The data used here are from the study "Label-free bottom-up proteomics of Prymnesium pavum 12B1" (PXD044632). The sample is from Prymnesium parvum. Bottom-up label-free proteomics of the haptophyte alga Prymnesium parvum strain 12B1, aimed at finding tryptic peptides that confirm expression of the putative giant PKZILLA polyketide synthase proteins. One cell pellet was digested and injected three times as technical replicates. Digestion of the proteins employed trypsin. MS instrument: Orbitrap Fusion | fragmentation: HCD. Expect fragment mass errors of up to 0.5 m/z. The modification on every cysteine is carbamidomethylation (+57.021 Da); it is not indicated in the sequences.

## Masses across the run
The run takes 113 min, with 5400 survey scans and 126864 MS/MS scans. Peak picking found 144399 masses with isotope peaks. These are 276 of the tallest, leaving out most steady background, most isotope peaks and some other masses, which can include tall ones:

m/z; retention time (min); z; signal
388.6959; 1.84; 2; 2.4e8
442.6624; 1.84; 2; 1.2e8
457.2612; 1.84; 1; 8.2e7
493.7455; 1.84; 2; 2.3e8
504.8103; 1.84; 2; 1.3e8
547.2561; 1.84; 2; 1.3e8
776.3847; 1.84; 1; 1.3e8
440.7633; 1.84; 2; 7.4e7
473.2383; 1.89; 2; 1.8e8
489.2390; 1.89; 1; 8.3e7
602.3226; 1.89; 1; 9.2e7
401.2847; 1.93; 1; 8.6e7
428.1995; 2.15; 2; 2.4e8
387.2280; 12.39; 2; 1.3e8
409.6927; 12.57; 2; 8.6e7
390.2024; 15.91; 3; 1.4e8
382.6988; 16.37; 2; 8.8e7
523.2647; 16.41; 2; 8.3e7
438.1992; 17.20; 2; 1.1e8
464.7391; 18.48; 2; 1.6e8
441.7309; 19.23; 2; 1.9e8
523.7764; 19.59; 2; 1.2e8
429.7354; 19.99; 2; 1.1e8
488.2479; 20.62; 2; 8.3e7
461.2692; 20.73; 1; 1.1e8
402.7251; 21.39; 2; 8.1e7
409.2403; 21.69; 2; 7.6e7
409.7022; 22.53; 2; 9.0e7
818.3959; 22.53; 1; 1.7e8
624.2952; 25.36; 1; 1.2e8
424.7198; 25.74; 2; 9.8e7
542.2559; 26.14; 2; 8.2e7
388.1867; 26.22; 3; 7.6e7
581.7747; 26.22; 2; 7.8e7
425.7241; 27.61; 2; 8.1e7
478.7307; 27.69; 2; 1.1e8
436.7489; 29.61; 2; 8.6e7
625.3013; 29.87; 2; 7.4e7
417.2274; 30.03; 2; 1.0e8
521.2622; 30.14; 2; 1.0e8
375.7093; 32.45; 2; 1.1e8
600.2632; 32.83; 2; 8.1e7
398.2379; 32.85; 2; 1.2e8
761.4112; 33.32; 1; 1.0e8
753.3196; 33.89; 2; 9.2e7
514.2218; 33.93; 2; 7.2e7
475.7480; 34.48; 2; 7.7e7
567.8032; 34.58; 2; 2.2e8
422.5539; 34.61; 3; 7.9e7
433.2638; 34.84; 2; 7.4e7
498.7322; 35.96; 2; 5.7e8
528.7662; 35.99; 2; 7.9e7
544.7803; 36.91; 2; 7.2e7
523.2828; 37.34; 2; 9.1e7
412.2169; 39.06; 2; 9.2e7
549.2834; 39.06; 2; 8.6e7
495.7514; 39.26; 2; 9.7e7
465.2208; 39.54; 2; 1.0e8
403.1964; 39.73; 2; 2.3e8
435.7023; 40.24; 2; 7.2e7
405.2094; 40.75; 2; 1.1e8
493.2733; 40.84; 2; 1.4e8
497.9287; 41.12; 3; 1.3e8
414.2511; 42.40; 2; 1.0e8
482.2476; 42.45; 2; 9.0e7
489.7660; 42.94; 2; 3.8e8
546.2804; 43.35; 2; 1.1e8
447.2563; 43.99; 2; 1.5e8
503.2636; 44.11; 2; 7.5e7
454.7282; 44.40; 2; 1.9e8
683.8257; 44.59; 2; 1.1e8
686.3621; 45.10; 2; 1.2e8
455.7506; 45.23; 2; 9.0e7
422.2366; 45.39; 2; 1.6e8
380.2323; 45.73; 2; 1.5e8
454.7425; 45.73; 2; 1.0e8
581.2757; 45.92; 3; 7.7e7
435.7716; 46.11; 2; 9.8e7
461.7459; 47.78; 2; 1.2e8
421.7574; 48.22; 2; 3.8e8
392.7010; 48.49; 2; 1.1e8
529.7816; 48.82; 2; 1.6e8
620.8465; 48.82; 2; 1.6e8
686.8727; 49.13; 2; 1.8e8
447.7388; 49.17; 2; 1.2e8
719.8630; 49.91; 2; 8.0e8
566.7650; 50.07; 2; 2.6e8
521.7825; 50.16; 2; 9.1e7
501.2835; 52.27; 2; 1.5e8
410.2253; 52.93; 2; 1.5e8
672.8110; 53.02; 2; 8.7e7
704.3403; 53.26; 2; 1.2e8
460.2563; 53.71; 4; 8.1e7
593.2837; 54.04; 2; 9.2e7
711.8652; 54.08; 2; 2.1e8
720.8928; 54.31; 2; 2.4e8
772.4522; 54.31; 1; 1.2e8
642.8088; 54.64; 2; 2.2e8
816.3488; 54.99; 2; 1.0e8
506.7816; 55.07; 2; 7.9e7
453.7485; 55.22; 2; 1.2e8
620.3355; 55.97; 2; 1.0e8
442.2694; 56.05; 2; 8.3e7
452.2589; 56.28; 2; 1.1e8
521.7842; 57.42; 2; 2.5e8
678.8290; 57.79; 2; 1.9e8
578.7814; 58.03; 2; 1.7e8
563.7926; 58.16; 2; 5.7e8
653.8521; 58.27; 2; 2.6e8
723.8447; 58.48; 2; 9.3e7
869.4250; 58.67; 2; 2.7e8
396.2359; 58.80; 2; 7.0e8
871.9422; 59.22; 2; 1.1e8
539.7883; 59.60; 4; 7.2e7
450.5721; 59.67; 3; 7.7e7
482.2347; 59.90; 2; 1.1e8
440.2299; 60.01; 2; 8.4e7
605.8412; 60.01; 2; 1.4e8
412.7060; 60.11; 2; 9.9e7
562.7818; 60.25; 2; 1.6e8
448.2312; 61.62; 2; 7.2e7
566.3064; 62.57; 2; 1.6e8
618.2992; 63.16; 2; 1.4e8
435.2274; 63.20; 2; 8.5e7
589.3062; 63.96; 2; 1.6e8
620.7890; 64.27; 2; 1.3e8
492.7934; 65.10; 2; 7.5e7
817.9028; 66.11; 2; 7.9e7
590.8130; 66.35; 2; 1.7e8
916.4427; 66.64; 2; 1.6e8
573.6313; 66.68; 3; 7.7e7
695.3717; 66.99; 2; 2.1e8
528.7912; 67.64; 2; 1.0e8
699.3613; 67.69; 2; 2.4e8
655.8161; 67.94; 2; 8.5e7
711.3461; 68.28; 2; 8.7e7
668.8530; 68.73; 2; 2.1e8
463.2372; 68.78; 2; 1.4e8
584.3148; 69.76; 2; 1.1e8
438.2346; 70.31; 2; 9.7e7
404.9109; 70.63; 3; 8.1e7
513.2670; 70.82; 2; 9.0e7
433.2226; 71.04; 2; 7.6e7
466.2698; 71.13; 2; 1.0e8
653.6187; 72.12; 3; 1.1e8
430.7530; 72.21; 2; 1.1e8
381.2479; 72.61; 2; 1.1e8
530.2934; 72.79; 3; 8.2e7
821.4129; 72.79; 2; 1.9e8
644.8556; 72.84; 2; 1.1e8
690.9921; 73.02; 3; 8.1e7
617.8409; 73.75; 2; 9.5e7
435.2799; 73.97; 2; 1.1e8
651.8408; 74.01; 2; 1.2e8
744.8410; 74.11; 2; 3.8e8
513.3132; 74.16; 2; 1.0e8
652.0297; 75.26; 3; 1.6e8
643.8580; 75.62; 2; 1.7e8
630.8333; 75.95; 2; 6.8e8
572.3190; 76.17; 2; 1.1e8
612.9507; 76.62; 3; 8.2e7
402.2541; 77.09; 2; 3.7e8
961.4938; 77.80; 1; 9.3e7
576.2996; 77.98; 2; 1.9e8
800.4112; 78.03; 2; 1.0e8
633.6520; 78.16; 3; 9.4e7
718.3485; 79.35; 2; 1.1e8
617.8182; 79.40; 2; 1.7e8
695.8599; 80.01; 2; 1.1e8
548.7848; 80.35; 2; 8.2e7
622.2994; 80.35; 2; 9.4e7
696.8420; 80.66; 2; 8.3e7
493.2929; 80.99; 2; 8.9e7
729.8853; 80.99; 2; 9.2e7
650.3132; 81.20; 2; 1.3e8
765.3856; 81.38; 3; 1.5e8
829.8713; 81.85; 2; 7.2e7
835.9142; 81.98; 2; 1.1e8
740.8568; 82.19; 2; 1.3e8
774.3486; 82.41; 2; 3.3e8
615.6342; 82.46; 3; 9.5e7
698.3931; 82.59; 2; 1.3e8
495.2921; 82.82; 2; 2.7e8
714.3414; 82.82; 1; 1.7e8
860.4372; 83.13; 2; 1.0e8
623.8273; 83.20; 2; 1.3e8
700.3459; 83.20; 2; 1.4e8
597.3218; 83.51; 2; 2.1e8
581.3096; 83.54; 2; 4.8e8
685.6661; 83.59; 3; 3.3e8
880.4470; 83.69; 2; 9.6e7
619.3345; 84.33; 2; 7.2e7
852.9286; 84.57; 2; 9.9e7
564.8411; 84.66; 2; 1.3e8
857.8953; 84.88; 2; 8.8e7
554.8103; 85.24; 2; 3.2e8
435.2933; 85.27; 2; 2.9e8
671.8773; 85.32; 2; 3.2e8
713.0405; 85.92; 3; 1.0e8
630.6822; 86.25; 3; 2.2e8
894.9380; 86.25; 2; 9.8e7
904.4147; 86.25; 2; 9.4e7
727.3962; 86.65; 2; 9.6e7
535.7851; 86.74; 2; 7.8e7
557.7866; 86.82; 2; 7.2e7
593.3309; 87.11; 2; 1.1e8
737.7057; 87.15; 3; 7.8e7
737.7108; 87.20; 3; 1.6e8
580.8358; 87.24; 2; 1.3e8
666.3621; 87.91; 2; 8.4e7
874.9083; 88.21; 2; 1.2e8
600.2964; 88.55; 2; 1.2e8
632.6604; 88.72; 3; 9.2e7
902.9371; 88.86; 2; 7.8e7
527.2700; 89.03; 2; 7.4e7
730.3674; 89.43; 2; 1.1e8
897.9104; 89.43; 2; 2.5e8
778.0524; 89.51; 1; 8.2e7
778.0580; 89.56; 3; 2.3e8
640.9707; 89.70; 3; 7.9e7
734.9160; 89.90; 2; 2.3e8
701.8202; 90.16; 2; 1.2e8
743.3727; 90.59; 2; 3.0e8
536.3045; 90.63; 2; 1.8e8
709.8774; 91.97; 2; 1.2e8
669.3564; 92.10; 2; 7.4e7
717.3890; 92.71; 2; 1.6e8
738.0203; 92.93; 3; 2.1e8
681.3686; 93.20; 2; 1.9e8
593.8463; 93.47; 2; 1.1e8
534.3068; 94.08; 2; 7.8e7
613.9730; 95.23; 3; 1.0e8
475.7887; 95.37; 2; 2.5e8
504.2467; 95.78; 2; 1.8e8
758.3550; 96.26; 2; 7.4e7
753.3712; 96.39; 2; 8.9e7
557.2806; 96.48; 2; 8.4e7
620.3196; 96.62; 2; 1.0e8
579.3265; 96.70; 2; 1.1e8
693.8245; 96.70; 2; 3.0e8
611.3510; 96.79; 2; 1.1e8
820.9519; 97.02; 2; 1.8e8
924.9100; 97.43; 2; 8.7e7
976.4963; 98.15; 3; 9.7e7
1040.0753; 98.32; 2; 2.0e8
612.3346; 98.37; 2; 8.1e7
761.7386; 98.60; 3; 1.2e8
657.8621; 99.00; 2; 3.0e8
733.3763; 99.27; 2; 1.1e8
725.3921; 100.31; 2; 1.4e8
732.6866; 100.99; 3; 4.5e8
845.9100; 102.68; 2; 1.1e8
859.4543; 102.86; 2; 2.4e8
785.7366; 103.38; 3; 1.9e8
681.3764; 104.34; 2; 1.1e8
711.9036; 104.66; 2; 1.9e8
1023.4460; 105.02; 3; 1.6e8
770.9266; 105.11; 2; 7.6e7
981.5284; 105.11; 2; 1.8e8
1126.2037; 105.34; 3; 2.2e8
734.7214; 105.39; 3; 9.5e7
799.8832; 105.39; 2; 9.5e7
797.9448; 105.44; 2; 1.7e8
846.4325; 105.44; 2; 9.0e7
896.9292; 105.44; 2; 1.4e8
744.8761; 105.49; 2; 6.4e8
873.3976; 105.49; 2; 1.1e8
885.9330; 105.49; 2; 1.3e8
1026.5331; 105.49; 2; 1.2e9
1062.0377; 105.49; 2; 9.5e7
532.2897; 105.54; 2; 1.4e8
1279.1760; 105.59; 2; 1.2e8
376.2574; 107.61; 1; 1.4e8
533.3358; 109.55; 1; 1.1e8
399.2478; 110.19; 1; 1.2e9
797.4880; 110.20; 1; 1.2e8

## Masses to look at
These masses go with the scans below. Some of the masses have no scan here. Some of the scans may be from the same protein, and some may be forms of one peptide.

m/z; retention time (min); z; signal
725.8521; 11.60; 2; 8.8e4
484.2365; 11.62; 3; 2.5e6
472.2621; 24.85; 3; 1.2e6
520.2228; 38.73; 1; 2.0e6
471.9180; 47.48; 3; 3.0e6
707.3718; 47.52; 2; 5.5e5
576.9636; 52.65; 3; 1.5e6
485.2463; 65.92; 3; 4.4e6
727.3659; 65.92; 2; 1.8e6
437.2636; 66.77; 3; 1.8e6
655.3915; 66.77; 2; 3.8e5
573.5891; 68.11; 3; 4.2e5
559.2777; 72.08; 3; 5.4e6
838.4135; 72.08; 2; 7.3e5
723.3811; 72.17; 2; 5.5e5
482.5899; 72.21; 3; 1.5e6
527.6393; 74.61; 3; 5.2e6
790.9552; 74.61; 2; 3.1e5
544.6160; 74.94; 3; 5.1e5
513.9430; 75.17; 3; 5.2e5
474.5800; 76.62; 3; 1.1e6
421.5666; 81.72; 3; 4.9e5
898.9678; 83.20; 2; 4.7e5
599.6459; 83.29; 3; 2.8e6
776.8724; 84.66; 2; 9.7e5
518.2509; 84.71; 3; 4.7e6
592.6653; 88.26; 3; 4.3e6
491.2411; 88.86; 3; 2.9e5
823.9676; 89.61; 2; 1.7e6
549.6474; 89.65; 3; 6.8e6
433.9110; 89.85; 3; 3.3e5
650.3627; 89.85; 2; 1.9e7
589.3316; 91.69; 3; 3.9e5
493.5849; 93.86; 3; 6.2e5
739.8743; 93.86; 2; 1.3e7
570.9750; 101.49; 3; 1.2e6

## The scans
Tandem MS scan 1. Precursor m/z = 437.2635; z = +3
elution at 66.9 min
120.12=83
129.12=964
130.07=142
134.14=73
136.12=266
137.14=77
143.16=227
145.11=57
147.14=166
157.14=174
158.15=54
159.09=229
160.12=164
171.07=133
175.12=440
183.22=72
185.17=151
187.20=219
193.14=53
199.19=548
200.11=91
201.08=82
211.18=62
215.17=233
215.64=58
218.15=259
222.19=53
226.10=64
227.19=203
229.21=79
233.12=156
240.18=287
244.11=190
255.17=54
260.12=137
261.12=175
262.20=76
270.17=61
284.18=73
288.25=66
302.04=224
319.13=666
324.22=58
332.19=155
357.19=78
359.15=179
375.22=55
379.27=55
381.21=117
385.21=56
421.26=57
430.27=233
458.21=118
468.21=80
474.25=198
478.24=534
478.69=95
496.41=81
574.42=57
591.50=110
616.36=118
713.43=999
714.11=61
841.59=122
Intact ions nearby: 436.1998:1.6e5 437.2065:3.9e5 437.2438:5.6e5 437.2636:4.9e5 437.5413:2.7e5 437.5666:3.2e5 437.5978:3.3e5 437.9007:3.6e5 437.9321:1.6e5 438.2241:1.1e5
Peak assignments: y1 175.12, y3 359.15, y4 430.27, y4(2+) 215.64, y6 616.36, y7 713.43, y7(2+) 357.19, y8 841.59, y8(2+) 421.26, b2 227.19, y1-H2O 157.14, y2-NH3 229.21, a2 199.19
Best match: LLLEKPADALAR - confident, 99%
Protein: Uncharacterized protein (AB1Y20_012889, A0AB34IJP6)

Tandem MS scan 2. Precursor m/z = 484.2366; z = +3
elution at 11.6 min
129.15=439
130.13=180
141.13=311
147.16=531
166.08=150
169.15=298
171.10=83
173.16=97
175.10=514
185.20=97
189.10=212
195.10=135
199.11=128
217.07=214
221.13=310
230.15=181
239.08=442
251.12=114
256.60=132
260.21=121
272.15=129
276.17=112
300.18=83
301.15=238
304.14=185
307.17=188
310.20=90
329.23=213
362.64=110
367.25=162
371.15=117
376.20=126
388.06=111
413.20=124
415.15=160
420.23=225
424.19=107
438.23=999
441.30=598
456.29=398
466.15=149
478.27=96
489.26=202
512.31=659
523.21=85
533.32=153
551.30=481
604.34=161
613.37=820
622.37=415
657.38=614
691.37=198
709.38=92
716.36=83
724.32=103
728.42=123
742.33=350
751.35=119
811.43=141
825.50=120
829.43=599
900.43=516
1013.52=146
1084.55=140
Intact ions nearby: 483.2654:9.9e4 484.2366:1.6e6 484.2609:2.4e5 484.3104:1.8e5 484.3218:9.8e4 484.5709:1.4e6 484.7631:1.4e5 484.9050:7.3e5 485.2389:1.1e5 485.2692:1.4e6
Peak assignments: y1 175.10, y2 304.14, y3 441.30, y4 512.31, y5 613.37, y5(2+) 307.17, y6 742.33, y7 829.43, y7(2+) 415.15, y8 900.43, y8(3+) 301.15, y9 1013.52, y10 1084.55, y12(2+) 657.38, b2 239.08, b3 367.25, b4 438.23, b5 551.30, b5(2+) 276.17, b6 622.37, b7 709.38, y3-NH3 424.19, y6-H2O 724.32, y7-H2O 811.43, b5-H2O 533.32, b6-H2O 604.34, b7-H2O 691.37, b2-H2O or y3(2+) 221.13, prec-H2O(3+) 478.27
Best match: HTQALASETAHER - confident, 99%
Protein: Pyruvate phosphate dikinase AMP/ATP-binding domain-containing protein (AB1Y20_016563, A0AB34IA73)

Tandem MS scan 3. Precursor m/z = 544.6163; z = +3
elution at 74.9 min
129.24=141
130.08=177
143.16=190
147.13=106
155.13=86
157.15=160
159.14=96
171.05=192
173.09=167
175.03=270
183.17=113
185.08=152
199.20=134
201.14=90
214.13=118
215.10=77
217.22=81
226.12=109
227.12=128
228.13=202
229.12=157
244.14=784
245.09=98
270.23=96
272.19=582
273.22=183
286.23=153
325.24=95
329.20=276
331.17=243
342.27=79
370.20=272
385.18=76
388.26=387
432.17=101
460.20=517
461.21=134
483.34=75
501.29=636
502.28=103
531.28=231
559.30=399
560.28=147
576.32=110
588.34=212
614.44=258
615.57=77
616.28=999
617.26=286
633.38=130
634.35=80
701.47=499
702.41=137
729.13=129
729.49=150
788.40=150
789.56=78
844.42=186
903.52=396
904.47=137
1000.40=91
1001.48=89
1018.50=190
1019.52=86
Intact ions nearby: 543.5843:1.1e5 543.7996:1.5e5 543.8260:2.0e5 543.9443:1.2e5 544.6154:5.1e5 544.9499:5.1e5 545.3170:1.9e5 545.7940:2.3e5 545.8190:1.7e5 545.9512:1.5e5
Peak assignments: y1 147.13, y2 244.14, y3 331.17, y4 388.26, y5 501.29, y6 614.44, y7 701.47, y8 788.40, y9 903.52, b2 214.13, b3 329.20, b4 460.20, b5 559.30, b6 616.28, b8 844.42, b10 1018.50, y1-NH3 130.08, y4-H2O 370.20, y5-H2O 483.34, y7-H2O(2+) 342.27, a5 531.28, a6 588.34, b7 or y15-H2O(2+) 729.49, b4 13C 461.21, y5 13C 502.28, b5 13C 560.28, y6 13C 615.57, b6 13C 617.26, y7 13C 702.41, y8 13C 789.56, y9 13C 904.47, b10 13C 1019.52
Best match: RGDMVGLDSSIIGSPK - confident, 99%
Protein: glycine--tRNA ligase (AB1Y20_013102, A0AB34IK99)

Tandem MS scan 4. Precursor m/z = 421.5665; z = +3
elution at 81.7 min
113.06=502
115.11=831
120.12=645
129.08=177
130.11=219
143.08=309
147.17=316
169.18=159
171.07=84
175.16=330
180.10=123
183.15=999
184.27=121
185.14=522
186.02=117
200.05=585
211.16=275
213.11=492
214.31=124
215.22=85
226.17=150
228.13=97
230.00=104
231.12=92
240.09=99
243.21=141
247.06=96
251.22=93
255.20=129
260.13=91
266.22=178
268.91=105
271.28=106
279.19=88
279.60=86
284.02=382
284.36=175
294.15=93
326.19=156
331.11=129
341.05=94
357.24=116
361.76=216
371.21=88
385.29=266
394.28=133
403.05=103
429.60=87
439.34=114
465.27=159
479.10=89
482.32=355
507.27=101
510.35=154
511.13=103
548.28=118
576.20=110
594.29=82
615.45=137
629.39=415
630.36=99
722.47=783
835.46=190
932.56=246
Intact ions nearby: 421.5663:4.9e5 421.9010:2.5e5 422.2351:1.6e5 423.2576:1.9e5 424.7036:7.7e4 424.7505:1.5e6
Peak assignments: y1 147.17, y2 284.02, y4 510.35, y6 722.47, y6(2+) 361.76, y7 835.46, y8 932.56, b2 143.08, b3 200.05, b4 331.11, b6(2+) 271.28, y1-H2O 129.08, y1-NH3 130.11, a2 115.11
Best match: AAGMPLPDLLHK - confident, 99%
Protein: Beta-lactamase-related domain-containing protein (AB1Y20_010729, A0AB34ISZ5)

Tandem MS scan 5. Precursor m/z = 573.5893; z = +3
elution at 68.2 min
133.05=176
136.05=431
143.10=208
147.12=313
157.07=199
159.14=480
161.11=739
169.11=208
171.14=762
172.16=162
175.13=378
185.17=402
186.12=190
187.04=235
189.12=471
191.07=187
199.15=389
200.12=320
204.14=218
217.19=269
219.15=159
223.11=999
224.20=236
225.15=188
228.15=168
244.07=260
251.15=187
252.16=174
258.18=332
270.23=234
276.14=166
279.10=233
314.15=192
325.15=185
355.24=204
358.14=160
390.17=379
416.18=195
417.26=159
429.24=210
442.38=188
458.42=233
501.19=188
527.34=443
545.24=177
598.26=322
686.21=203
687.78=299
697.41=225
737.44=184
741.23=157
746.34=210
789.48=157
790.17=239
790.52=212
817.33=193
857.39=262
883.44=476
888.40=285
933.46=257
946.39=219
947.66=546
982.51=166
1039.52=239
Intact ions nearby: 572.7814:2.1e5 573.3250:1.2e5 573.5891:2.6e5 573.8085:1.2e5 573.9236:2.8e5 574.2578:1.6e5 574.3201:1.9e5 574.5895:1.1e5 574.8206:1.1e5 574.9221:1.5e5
Peak assignments: y1 147.12, y2 204.14, y4 390.17, y5 527.34, y6 598.26, y7 697.41, y8 883.44, y8(2+) 442.38, y9 982.51, y10 1039.52, b2 189.12, a2 161.11, immonium W 159.14
Best match: GMEGSSMGVWVAHGEGK - confident, 99%
Protein: phosphoribosylformylglycinamidine synthase (AB1Y20_008975, A0AB34K323)

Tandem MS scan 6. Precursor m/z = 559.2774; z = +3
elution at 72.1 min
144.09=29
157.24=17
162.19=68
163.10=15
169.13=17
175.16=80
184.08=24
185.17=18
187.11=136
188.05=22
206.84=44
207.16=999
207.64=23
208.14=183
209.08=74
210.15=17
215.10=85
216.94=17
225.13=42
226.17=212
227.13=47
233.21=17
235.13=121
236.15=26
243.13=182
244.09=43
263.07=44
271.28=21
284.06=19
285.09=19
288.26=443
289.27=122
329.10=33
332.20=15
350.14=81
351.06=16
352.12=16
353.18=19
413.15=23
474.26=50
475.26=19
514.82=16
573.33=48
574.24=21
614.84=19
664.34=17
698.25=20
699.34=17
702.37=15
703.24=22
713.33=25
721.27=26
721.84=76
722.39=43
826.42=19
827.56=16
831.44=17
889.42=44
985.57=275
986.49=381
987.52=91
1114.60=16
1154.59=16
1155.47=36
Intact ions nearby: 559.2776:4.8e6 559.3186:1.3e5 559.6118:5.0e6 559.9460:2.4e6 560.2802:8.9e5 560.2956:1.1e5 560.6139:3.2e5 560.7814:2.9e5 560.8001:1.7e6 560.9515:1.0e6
Peak assignments: y1 175.16, y2 288.26, y4 474.26, y5 573.33, y7 831.44, y9 985.57, y13(2+) 721.27, b2 235.13, b3 350.14, b4(2+) 225.13, y2-NH3 271.28, a2 207.16, b3 13C 351.06, y4 13C 475.26, y5 13C 574.24
Best match: SFDVNKPGEEVADLR - confident, 99%
Protein: protein-synthesizing GTPase (AB1Y20_012832, A0AB34ILW7)

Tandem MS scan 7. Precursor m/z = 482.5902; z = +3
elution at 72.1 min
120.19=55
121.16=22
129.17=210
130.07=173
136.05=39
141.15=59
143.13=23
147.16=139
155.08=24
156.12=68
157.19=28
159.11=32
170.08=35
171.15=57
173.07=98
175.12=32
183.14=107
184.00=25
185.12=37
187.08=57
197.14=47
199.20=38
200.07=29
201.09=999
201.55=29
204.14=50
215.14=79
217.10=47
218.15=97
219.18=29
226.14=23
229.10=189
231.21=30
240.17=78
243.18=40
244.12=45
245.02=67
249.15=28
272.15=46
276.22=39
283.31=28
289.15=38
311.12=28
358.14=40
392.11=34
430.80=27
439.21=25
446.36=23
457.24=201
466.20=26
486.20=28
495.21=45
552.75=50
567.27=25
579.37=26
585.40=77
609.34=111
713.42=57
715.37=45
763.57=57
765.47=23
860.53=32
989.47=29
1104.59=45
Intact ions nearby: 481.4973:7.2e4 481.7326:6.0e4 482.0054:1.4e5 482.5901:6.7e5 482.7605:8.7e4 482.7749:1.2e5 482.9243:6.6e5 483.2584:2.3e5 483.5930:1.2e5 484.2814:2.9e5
Peak assignments: y1 147.16, y2 218.15, y3 289.15, y6 585.40, y7 713.42, y8 860.53, y8(2+) 430.80, y10 1104.59, y10(2+) 552.75, y11(2+) 609.34, b2 229.10, b10(2+) 579.37, y1-H2O 129.17, y3-NH3 272.15, b6-H2O 715.37, a2 201.09, y5 or b4 457.24, immonium F 120.19
Best match: DIIDEFQKPAAAK - confident, 99%
Protein: 60S acidic ribosomal protein P0 (AB1Y20_015062, A0AB34JZA0)

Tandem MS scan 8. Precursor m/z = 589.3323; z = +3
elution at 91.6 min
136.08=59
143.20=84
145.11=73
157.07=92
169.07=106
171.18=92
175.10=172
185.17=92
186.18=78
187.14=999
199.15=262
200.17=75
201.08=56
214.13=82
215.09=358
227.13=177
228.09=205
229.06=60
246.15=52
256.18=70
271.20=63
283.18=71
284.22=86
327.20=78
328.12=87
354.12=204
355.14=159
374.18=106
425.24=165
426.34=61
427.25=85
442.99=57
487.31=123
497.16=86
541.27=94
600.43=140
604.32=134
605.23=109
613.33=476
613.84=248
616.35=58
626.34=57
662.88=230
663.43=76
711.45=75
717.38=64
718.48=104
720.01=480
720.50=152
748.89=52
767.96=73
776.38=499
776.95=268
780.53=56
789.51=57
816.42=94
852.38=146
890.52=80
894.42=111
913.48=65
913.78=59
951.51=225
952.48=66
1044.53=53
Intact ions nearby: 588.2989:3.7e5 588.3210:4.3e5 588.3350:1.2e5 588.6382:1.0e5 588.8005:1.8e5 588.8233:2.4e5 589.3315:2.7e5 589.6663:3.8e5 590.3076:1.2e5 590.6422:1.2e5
Peak assignments: y1 175.10, y2 246.15, y4 374.18, y5 487.31, y6 600.43, y8 816.42, y9 913.48, y12(2+) 613.33, y13(2+) 662.88, y14(2+) 720.01, y15(2+) 776.38, b2 215.09, b3 328.12, b5 541.27, b8(2+) 427.25, y1-H2O 157.07, y2-H2O 228.09, y12-H2O(2+) 604.32, b4-NH3 425.24, a2 187.14, b4-NH3 13C 426.34
Best match: DVLNVGVRPTDLIGAAR - confident, 99%
Protein: Lycopene beta-cyclase (AB1Y20_013262, A0AB34IKQ5)

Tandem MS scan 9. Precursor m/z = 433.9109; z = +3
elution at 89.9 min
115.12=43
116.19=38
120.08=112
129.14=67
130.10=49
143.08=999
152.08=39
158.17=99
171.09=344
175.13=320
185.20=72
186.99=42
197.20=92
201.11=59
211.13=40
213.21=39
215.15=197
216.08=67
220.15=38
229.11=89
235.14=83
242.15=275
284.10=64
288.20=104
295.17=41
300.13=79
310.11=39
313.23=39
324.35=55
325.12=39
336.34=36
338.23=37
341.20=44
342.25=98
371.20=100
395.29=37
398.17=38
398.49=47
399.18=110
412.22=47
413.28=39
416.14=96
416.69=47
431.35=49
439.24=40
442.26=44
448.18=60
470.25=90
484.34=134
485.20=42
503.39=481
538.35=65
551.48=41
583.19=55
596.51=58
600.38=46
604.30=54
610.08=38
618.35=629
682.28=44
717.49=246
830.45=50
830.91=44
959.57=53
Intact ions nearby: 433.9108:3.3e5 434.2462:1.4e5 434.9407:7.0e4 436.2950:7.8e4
Peak assignments: y1 175.13, y2 288.20, y4 503.39, y5 618.35, y6 717.49, y7 830.45, y8 959.57, b2 171.09, b3 242.15, b4 341.20, b5 470.25, y1-NH3 158.17, y5-H2O 600.38, a2 143.08, a4 313.23, b8(2+) or y3-NH3 399.18, y3 or y7(2+) 416.14
Best match: GLAVELVDSQLR - confident, 99%
Protein: PSI domain-containing protein (AB1Y20_002843, A0AB34JA34)

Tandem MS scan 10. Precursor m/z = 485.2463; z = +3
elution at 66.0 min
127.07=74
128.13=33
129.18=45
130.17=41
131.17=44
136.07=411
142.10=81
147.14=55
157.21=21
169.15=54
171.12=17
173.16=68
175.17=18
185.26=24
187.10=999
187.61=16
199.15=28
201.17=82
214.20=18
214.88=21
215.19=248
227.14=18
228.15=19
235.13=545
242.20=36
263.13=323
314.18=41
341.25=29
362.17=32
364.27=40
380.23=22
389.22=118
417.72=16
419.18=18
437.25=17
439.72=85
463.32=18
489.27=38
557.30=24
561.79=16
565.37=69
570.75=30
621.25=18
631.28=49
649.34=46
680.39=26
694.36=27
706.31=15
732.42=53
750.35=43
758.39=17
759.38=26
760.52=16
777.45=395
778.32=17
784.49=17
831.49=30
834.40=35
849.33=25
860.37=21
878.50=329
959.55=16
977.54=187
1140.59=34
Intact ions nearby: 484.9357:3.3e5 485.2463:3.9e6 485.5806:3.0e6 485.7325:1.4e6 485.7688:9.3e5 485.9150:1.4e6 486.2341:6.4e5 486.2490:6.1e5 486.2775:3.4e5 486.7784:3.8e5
Peak assignments: y1 147.14, y4 565.37, y5 680.39, y6 777.45, y6(2+) 389.22, y7 878.50, y7(2+) 439.72, y8 977.54, y8(2+) 489.27, y9 1140.59, y9(2+) 570.75, b2 215.19, b3 314.18, y1-H2O 129.18, y6-H2O 759.38, a2 187.10, immonium Y 136.07, y6-H2O 13C 760.52, y6 13C 778.32
Best match: DVVYVTPDRFDK - confident, 99%
Protein: Pyruvate phosphate dikinase AMP/ATP-binding domain-containing protein (AB1Y20_016563, A0AB34IA73)

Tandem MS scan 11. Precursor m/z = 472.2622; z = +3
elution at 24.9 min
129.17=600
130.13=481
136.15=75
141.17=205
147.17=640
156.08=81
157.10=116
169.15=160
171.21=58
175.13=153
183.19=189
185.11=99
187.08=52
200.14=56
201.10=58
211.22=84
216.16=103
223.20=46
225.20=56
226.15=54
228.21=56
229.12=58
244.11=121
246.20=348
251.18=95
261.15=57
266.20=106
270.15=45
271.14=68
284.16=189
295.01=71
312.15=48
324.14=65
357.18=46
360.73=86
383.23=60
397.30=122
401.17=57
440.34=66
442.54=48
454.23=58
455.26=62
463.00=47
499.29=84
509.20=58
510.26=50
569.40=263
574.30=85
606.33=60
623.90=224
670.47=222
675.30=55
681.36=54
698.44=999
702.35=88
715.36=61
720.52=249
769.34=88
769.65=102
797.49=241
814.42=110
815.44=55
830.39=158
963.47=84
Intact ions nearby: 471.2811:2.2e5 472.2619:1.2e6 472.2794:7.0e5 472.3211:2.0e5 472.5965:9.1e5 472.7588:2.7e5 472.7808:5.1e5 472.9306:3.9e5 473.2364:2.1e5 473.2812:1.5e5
Peak assignments: y1 147.17, y2 284.16, y3 397.30, y6 720.52, y6(2+) 360.73, y11(2+) 623.90, b2 169.15, y1-H2O 129.17, y2-H2O 266.20, b5-NH3 454.23, a2 141.17, a3 228.21
Best match: APSQSSHPLILHK - confident, 99%
Protein: Phosphoribosyltransferase domain-containing protein (AB1Y20_004650, A0AB34IZE1)

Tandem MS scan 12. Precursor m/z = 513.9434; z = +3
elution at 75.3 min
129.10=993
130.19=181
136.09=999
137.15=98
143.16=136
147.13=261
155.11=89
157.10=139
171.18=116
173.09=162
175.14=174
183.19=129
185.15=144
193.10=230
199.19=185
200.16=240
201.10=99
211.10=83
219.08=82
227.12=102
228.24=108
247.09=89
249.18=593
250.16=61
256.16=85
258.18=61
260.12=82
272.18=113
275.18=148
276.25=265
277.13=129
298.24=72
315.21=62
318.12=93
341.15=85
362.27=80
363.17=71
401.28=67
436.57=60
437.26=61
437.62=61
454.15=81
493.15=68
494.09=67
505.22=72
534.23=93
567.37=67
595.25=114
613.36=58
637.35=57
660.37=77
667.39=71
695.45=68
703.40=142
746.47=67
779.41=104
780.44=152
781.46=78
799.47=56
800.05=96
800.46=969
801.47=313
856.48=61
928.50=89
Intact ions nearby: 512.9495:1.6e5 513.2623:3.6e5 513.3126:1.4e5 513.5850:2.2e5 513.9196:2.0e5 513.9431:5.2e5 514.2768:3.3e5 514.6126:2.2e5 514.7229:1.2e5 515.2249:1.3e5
Peak assignments: y1 147.13, y2 275.18, y3 362.27, y4 493.15, y4(2+) 247.09, y6 703.40, y7 800.46, y8 928.50, y1-H2O 129.10, y2-NH3 258.18, a2 249.18, a4 437.26, immonium Y 136.09, y7 13C 801.47
Best match: LYTSFKPPLMSQK - confident, 99%
Protein: Carbamoyl-phosphate synthase (glutamine-hydrolyzing) (AB1Y20_015083, A0AB34JXG6)

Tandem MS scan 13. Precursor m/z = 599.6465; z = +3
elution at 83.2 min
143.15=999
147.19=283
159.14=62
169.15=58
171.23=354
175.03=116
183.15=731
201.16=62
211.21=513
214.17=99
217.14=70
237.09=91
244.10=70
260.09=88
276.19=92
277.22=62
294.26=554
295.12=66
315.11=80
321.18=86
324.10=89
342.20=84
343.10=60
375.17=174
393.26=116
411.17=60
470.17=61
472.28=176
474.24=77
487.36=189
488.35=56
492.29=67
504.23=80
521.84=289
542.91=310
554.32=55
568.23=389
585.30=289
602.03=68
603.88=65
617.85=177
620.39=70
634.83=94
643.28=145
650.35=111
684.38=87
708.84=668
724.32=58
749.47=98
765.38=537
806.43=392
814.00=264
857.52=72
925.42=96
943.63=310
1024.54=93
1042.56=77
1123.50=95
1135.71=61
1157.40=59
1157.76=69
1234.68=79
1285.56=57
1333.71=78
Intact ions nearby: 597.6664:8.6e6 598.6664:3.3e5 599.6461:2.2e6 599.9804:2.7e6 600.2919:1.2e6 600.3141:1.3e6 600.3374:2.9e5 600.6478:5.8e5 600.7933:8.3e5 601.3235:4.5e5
Peak assignments: y1 147.19, y2 294.26, y3 393.26, y4 492.29, y5 620.39, y6 749.47, y7 806.43, y8 943.63, y8(2+) 472.28, y9 1042.56, y9(2+) 521.84, y10 1157.76, y11 1285.56, y11(2+) 643.28, y12(2+) 708.84, y13(2+) 765.38, y14(2+) 814.00, b2 171.23, y2-H2O 276.19, b9-H2O(2+) 487.36, a2 143.15, y3-H2O or y6(2+) 375.17
Best match: AVPLMQDVHGEQVVFK - confident, 99%
Protein: Pyruvate phosphate dikinase AMP/ATP-binding domain-containing protein (AB1Y20_016563, A0AB34IA73)

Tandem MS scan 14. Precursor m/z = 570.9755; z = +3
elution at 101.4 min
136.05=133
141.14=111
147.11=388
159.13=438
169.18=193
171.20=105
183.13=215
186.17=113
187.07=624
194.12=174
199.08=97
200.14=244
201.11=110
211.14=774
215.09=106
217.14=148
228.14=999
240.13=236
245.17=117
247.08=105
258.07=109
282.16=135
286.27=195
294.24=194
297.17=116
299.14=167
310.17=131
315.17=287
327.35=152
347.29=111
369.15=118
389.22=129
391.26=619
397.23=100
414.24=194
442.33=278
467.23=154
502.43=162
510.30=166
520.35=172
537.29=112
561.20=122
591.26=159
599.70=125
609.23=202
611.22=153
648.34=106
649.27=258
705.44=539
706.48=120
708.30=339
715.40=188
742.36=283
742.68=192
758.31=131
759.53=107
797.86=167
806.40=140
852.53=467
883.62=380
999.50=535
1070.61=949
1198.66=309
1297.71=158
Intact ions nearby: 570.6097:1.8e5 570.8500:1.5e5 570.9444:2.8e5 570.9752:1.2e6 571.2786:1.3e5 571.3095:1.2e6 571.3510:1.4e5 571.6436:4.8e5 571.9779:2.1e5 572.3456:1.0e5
Peak assignments: y1 147.11, y2 294.24, y3 391.26, y4 520.35, y5 648.34, y6 705.44, y7 852.53, y8 999.50, y9 1070.61, y10 1198.66, y10(2+) 599.70, y11 1297.71, y11(2+) 649.27, y13(2+) 742.36, y14(2+) 806.40, b2 228.14, b3 315.17, b4 414.24, b2-NH3 211.14, b3-H2O 297.17, b4-NH3 397.23, a2 200.14, y6 13C 706.48
Best match: VQSVVQAFFGKEPFK - confident, 99%
Protein: Uncharacterized protein (AB1Y20_008912, A0AB34K312)

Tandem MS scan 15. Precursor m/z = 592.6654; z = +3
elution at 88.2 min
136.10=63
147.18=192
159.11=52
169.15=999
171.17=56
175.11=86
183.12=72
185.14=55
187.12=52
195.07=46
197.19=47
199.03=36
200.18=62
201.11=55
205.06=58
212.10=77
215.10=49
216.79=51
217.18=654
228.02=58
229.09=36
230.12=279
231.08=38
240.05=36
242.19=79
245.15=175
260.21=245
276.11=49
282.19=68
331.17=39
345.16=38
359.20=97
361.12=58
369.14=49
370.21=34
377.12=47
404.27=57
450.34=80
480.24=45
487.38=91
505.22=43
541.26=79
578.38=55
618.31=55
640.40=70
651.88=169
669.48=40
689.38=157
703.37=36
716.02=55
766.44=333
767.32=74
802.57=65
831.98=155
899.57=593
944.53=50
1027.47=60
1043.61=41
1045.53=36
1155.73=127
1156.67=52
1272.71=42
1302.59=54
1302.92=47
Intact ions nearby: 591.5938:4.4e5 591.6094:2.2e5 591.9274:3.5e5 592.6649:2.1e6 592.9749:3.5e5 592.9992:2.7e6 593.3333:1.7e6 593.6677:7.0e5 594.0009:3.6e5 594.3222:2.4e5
Peak assignments: y1 147.18, y2 260.21, y3 359.20, y4 487.38, y5 618.31, y6 689.38, y7 802.57, y8 899.57, y8(2+) 450.34, y11 1155.73, y11(2+) 578.38, y12 1302.92, y12(2+) 651.88, y13(2+) 716.02, y14(2+) 766.44, y15(2+) 831.98, b2 245.15, y2-H2O 242.19, b12-NH3 1272.71, a2 217.18, y11 13C 1156.67
Best match: LMTQFGAKPLAMQVLK - confident, 99%
Protein: V-type proton ATPase subunit H (AB1Y20_004978, A0AB34J4X6)

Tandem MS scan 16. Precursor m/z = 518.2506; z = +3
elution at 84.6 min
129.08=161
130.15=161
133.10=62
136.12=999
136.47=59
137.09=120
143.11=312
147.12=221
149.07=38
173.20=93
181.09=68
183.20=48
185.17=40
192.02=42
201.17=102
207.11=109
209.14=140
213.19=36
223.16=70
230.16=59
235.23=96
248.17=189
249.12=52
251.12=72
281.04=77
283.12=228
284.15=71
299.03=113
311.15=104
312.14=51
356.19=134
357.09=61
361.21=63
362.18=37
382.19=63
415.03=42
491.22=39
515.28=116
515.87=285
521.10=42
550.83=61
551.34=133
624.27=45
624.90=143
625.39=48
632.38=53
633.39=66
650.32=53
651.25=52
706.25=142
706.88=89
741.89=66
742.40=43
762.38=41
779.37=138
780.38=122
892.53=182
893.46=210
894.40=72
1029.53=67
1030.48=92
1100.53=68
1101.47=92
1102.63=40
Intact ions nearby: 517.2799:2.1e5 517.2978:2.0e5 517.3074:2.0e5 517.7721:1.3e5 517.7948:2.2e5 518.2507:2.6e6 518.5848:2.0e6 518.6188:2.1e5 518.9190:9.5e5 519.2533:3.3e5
Peak assignments: y1 147.12, y2 248.17, y3 361.21, y3(2+) 181.09, y5 650.32, y6 779.37, y7 892.53, y8 1029.53, y8(2+) 515.28, y9 1100.53, y9(2+) 550.83, y10(2+) 624.27, y11(2+) 706.25, b2 143.11, y1-H2O 129.08, y1-NH3 130.15, y2-H2O 230.16, y5-H2O 632.38, y6-NH3 762.38, immonium Y 136.12
Best match: AAYFAHLEECLTK - confident, 99%
Protein: 60S acidic ribosomal protein P0 (AB1Y20_015062, A0AB34JZA0)

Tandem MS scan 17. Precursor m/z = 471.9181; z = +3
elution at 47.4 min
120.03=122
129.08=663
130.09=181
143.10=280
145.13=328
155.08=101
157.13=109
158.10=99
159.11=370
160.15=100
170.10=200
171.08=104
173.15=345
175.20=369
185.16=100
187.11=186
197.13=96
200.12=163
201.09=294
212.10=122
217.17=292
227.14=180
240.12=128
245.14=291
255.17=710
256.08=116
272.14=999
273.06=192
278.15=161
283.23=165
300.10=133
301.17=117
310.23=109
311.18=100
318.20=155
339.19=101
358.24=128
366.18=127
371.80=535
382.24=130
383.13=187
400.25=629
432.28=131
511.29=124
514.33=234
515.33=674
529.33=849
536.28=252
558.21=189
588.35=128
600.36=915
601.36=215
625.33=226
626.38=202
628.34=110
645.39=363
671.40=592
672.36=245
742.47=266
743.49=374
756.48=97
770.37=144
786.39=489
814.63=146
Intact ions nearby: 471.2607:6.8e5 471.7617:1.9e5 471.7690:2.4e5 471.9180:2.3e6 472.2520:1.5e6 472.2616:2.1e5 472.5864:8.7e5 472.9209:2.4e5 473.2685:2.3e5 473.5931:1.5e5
Peak assignments: y1 175.20, y2 272.14, y3 400.25, y4 529.33, y5 600.36, y6 671.40, y7 786.39, b2 143.10, b5 515.33, b6 628.34, b7 743.49, y1-H2O 157.13, y3-H2O 382.24, y4-H2O 511.29, immonium F 120.03, y5 13C 601.36, y6 13C 672.36
Best match: AAKPFLDAAEQPR - confident, 99%
Protein: phosphoribosylformylglycinamidine synthase (AB1Y20_008975, A0AB34K323)

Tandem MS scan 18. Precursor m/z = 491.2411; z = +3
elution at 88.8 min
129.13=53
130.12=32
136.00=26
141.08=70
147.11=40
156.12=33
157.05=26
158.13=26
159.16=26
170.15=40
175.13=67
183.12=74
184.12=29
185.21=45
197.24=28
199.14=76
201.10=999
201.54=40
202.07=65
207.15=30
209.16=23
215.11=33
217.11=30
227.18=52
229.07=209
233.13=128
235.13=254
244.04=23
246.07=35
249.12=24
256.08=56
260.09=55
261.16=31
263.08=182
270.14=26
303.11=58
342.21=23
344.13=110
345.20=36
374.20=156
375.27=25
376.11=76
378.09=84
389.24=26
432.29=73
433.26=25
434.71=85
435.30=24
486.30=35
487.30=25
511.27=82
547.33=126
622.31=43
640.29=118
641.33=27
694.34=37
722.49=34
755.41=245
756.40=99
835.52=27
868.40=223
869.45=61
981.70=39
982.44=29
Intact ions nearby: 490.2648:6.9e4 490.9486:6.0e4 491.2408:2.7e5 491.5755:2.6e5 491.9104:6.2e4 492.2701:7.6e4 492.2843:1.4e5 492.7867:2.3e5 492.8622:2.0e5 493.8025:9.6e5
Peak assignments: y1 175.13, y3 303.11, y4 374.20, y5 511.27, y6 640.29, y7 755.41, y7(2+) 378.09, y8 868.40, y8(2+) 434.71, b2 229.07, b3 344.13, y2-NH3 215.11, a2 201.10, y4 13C 375.27, y6 13C 641.33, y7 13C 756.40, y8 13C 869.45
Best match: DLDFILDEHAAGR - confident, 99%
Protein: Tryptophan--tRNA ligase, cytoplasmic (AB1Y20_001020, A0AB34KAF0)

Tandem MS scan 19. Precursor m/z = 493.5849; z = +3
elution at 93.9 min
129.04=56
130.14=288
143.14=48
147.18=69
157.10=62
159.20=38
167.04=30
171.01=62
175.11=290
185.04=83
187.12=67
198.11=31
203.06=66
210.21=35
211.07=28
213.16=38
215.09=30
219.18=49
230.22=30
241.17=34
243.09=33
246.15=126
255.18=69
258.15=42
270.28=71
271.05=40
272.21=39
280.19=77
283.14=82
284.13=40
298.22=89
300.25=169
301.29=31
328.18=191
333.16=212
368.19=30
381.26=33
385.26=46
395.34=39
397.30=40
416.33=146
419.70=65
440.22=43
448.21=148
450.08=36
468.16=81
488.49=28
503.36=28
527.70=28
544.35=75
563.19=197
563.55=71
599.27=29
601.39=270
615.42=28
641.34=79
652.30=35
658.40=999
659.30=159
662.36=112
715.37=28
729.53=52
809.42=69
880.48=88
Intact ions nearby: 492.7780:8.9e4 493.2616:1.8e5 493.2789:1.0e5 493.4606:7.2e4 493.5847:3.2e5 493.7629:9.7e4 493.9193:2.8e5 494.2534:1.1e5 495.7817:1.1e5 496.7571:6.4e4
Peak assignments: y1 175.11, y3 333.16, y4 448.21, y5 563.19, y6 662.36, y7 809.42, y8 880.48, b2 203.06, b3 300.25, b6 599.27, y1-H2O 157.10, y2-H2O 258.15, b2-H2O 185.04, b3-NH3 283.14
Best match: TTPSIVAFVDDGTR - confident, 99%
Protein: Uncharacterized protein (AB1Y20_008912, A0AB34K312)

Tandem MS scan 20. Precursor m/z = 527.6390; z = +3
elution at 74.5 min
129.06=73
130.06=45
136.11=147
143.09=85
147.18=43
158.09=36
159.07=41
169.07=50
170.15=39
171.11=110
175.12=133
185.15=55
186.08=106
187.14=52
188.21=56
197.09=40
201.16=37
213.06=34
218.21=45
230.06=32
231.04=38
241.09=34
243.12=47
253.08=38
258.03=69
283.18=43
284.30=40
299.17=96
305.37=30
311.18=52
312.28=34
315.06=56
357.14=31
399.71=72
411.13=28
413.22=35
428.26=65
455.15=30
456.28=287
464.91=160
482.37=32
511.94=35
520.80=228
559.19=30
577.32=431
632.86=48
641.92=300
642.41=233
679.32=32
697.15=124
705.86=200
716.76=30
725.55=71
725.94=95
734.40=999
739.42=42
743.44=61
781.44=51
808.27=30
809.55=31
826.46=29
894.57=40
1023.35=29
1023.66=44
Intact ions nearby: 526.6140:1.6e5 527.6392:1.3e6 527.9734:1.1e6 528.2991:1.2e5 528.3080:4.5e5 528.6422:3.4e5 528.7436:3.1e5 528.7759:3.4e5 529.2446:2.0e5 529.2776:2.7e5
Peak assignments: y1 175.12, y6 642.41, y7(2+) 399.71, y8(2+) 456.28, y9(2+) 520.80, y10(2+) 577.32, y11(2+) 641.92, y12(2+) 705.86, y13(2+) 734.40, b2 171.11, b3 299.17, b4 428.26, y1-NH3 158.09, y8-NH3 894.57, y12-H2O(2+) 697.15, a2 143.09
Best match: LGQEIEIRPGIISR - confident, 99%
Protein: protein-synthesizing GTPase (AB1Y20_012832, A0AB34ILW7)

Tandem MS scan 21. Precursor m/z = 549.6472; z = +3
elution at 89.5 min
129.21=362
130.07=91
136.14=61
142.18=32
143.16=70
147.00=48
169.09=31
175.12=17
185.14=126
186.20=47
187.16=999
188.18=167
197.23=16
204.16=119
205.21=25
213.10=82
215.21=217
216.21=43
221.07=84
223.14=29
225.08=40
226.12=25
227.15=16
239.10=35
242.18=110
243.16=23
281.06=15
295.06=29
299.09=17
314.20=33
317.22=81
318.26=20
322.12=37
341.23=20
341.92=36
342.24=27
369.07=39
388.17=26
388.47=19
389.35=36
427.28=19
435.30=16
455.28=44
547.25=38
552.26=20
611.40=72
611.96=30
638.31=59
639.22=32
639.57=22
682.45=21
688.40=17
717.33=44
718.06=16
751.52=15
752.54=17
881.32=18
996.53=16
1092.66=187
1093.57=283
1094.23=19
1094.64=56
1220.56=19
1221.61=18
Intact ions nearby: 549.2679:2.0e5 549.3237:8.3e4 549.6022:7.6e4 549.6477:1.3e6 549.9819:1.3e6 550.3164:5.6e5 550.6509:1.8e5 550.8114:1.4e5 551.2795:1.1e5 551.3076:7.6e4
Peak assignments: y1 147.00, y2 204.16, y3 317.22, y4 388.17, y6 638.31, y7 751.52, y10 1092.66, b2 215.21, b3 314.20, y1-H2O 129.21, a2 187.16, immonium Y 136.14, y6 13C 639.22
Best match: TLVLKPDELSYALGK - confident, 99%
Protein: K Homology domain-containing protein (AB1Y20_008701, A0AB34IT52)

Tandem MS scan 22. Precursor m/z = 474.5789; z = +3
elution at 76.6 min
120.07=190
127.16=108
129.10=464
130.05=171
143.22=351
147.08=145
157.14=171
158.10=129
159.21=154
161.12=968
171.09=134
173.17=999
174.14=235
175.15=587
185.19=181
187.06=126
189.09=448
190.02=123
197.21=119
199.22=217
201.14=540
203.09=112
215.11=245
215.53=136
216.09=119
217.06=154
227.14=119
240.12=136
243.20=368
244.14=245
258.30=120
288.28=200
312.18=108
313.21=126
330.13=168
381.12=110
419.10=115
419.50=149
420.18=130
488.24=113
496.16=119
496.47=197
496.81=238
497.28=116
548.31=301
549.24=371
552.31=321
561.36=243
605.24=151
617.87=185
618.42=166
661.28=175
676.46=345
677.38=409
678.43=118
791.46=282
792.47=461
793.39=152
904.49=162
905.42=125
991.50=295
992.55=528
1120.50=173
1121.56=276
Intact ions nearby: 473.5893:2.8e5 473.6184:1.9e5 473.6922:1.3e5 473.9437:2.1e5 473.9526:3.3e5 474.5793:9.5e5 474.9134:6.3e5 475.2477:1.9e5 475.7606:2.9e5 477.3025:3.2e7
Peak assignments: y1 175.15, y2 288.28, y4 548.31, y5 676.46, y6 791.46, y7 904.49, y8 991.50, y8(2+) 496.47, y9 1120.50, b2 189.09, y1-H2O 157.14, b2-H2O 171.09, a2 161.12
Best match: TSLESLDKEMLR - confident, 99%
Protein: Carbamoyl-phosphate synthase (glutamine-hydrolyzing) (AB1Y20_015083, A0AB34JXG6)

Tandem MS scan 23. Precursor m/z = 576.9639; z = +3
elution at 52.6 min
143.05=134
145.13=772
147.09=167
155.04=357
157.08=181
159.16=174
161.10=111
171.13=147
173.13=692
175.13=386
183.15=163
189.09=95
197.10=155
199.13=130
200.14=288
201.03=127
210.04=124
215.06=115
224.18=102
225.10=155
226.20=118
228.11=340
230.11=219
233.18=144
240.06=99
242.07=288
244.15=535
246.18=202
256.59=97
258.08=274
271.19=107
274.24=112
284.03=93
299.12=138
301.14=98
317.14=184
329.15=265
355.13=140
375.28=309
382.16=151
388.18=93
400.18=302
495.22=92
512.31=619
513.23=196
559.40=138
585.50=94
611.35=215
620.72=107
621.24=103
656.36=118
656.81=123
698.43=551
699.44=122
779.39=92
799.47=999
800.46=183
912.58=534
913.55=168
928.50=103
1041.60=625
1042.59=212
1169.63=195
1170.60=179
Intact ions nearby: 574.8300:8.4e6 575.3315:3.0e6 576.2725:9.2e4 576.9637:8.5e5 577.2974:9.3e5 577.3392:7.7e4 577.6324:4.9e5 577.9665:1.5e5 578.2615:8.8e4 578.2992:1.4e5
Peak assignments: y1 175.13, y2 274.24, y3 375.28, y4 512.31, y5 611.35, y6 698.43, y7 799.47, y8 912.58, y9 1041.60, y10 1169.63, y10(2+) 585.50, y11(2+) 620.72, y12(2+) 656.36, y15(2+) 779.39, b2 173.13, b2-H2O 155.04, b3-H2O 242.07, b4-H2O 329.15, a2 145.13, y4 13C 513.23, y6 13C 699.44, y7 13C 800.46, y8 13C 913.55, y9 13C 1042.59, y10 13C 1170.60
Best match: ATSSAAAQELTSVHTVR - confident, 99%
Protein: PDZ domain-containing protein (AB1Y20_016815, A0AB34ICC3)

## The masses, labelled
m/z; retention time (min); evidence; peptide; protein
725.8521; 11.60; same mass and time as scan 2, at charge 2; HTQALASETAHER; Pyruvate phosphate dikinase AMP/ATP-binding domain-containing protein (A0AB34IA73)
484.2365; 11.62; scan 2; HTQALASETAHER; Pyruvate phosphate dikinase AMP/ATP-binding domain-containing protein (A0AB34IA73)
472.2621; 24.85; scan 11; APSQSSHPLILHK; Phosphoribosyltransferase domain-containing protein (A0AB34IZE1)
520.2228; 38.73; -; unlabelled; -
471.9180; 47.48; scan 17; AAKPFLDAAEQPR; phosphoribosylformylglycinamidine synthase (A0AB34K323)
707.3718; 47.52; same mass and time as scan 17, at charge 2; AAKPFLDAAEQPR; phosphoribosylformylglycinamidine synthase (A0AB34K323)
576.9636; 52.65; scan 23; ATSSAAAQELTSVHTVR; PDZ domain-containing protein (A0AB34ICC3)
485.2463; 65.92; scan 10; DVVYVTPDRFDK; Pyruvate phosphate dikinase AMP/ATP-binding domain-containing protein (A0AB34IA73)
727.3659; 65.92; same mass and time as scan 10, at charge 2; DVVYVTPDRFDK; Pyruvate phosphate dikinase AMP/ATP-binding domain-containing protein (A0AB34IA73)
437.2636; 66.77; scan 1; LLLEKPADALAR; Uncharacterized protein (A0AB34IJP6)
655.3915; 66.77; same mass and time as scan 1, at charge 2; LLLEKPADALAR; Uncharacterized protein (A0AB34IJP6)
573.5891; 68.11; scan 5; GMEGSSMGVWVAHGEGK; phosphoribosylformylglycinamidine synthase (A0AB34K323)
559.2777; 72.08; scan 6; SFDVNKPGEEVADLR; protein-synthesizing GTPase (A0AB34ILW7)
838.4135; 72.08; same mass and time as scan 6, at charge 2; SFDVNKPGEEVADLR; protein-synthesizing GTPase (A0AB34ILW7)
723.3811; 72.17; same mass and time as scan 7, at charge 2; DIIDEFQKPAAAK; 60S acidic ribosomal protein P0 (A0AB34JZA0)
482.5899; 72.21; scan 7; DIIDEFQKPAAAK; 60S acidic ribosomal protein P0 (A0AB34JZA0)
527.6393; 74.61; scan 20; LGQEIEIRPGIISR; protein-synthesizing GTPase (A0AB34ILW7)
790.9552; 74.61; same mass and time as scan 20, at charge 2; LGQEIEIRPGIISR; protein-synthesizing GTPase (A0AB34ILW7)
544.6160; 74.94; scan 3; RGDMVGLDSSIIGSPK; glycine--tRNA ligase (A0AB34IK99)
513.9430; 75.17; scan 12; LYTSFKPPLMSQK; Carbamoyl-phosphate synthase (glutamine-hydrolyzing) (A0AB34JXG6)
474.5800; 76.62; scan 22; TSLESLDKEMLR; Carbamoyl-phosphate synthase (glutamine-hydrolyzing) (A0AB34JXG6)
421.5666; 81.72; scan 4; AAGMPLPDLLHK; Beta-lactamase-related domain-containing protein (A0AB34ISZ5)
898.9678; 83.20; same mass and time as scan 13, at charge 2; AVPLMQDVHGEQVVFK; Pyruvate phosphate dikinase AMP/ATP-binding domain-containing protein (A0AB34IA73)
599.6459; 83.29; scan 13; AVPLMQDVHGEQVVFK; Pyruvate phosphate dikinase AMP/ATP-binding domain-containing protein (A0AB34IA73)
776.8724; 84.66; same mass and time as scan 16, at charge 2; AAYFAHLEECLTK; 60S acidic ribosomal protein P0 (A0AB34JZA0)
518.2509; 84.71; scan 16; AAYFAHLEECLTK; 60S acidic ribosomal protein P0 (A0AB34JZA0)
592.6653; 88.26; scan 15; LMTQFGAKPLAMQVLK; V-type proton ATPase subunit H (A0AB34J4X6)
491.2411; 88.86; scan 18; DLDFILDEHAAGR; Tryptophan--tRNA ligase, cytoplasmic (A0AB34KAF0)
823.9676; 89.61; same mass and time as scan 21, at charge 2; TLVLKPDELSYALGK; K Homology domain-containing protein (A0AB34IT52)
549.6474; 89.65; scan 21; TLVLKPDELSYALGK; K Homology domain-containing protein (A0AB34IT52)
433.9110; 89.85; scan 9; GLAVELVDSQLR; PSI domain-containing protein (A0AB34JA34)
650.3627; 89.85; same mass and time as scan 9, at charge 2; GLAVELVDSQLR; PSI domain-containing protein (A0AB34JA34)
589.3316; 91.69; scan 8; DVLNVGVRPTDLIGAAR; Lycopene beta-cyclase (A0AB34IKQ5)
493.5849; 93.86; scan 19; TTPSIVAFVDDGTR; Uncharacterized protein (A0AB34K312)
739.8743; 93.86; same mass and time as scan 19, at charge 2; TTPSIVAFVDDGTR; Uncharacterized protein (A0AB34K312)
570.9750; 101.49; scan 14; VQSVVQAFFGKEPFK; Uncharacterized protein (A0AB34K312)

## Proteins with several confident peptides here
- Scans 2, 10 and 13: 3 peptides of Pyruvate phosphate dikinase AMP/ATP-binding domain-containing protein (AB1Y20_016563, A0AB34IA73). These scans cover residues 275-287, 803-818 and 936-947 of its 1113 residues.
- Scans 5 and 17: 2 peptides of phosphoribosylformylglycinamidine synthase (AB1Y20_008975, A0AB34K323). These scans cover residues 1163-1175 and 1203-1219 of its 1318 residues.
- Scans 6 and 20: 2 peptides of protein-synthesizing GTPase (AB1Y20_012832, A0AB34ILW7). These scans cover residues 251-265 and 280-293 of its 459 residues.
- Scans 7 and 16: 2 peptides of 60S acidic ribosomal protein P0 (AB1Y20_015062, A0AB34JZA0). These scans cover residues 8-20 and 99-111 of its 316 residues.
- Scans 12 and 22: 2 peptides of Carbamoyl-phosphate synthase (glutamine-hydrolyzing) (AB1Y20_015083, A0AB34JXG6). These scans cover residues 245-257 and 927-938 of its 1531 residues.
- Scans 14 and 19: 2 peptides of Uncharacterized protein (AB1Y20_008912, A0AB34K312). These scans cover residues 73-86 and 382-396 of its 664 residues.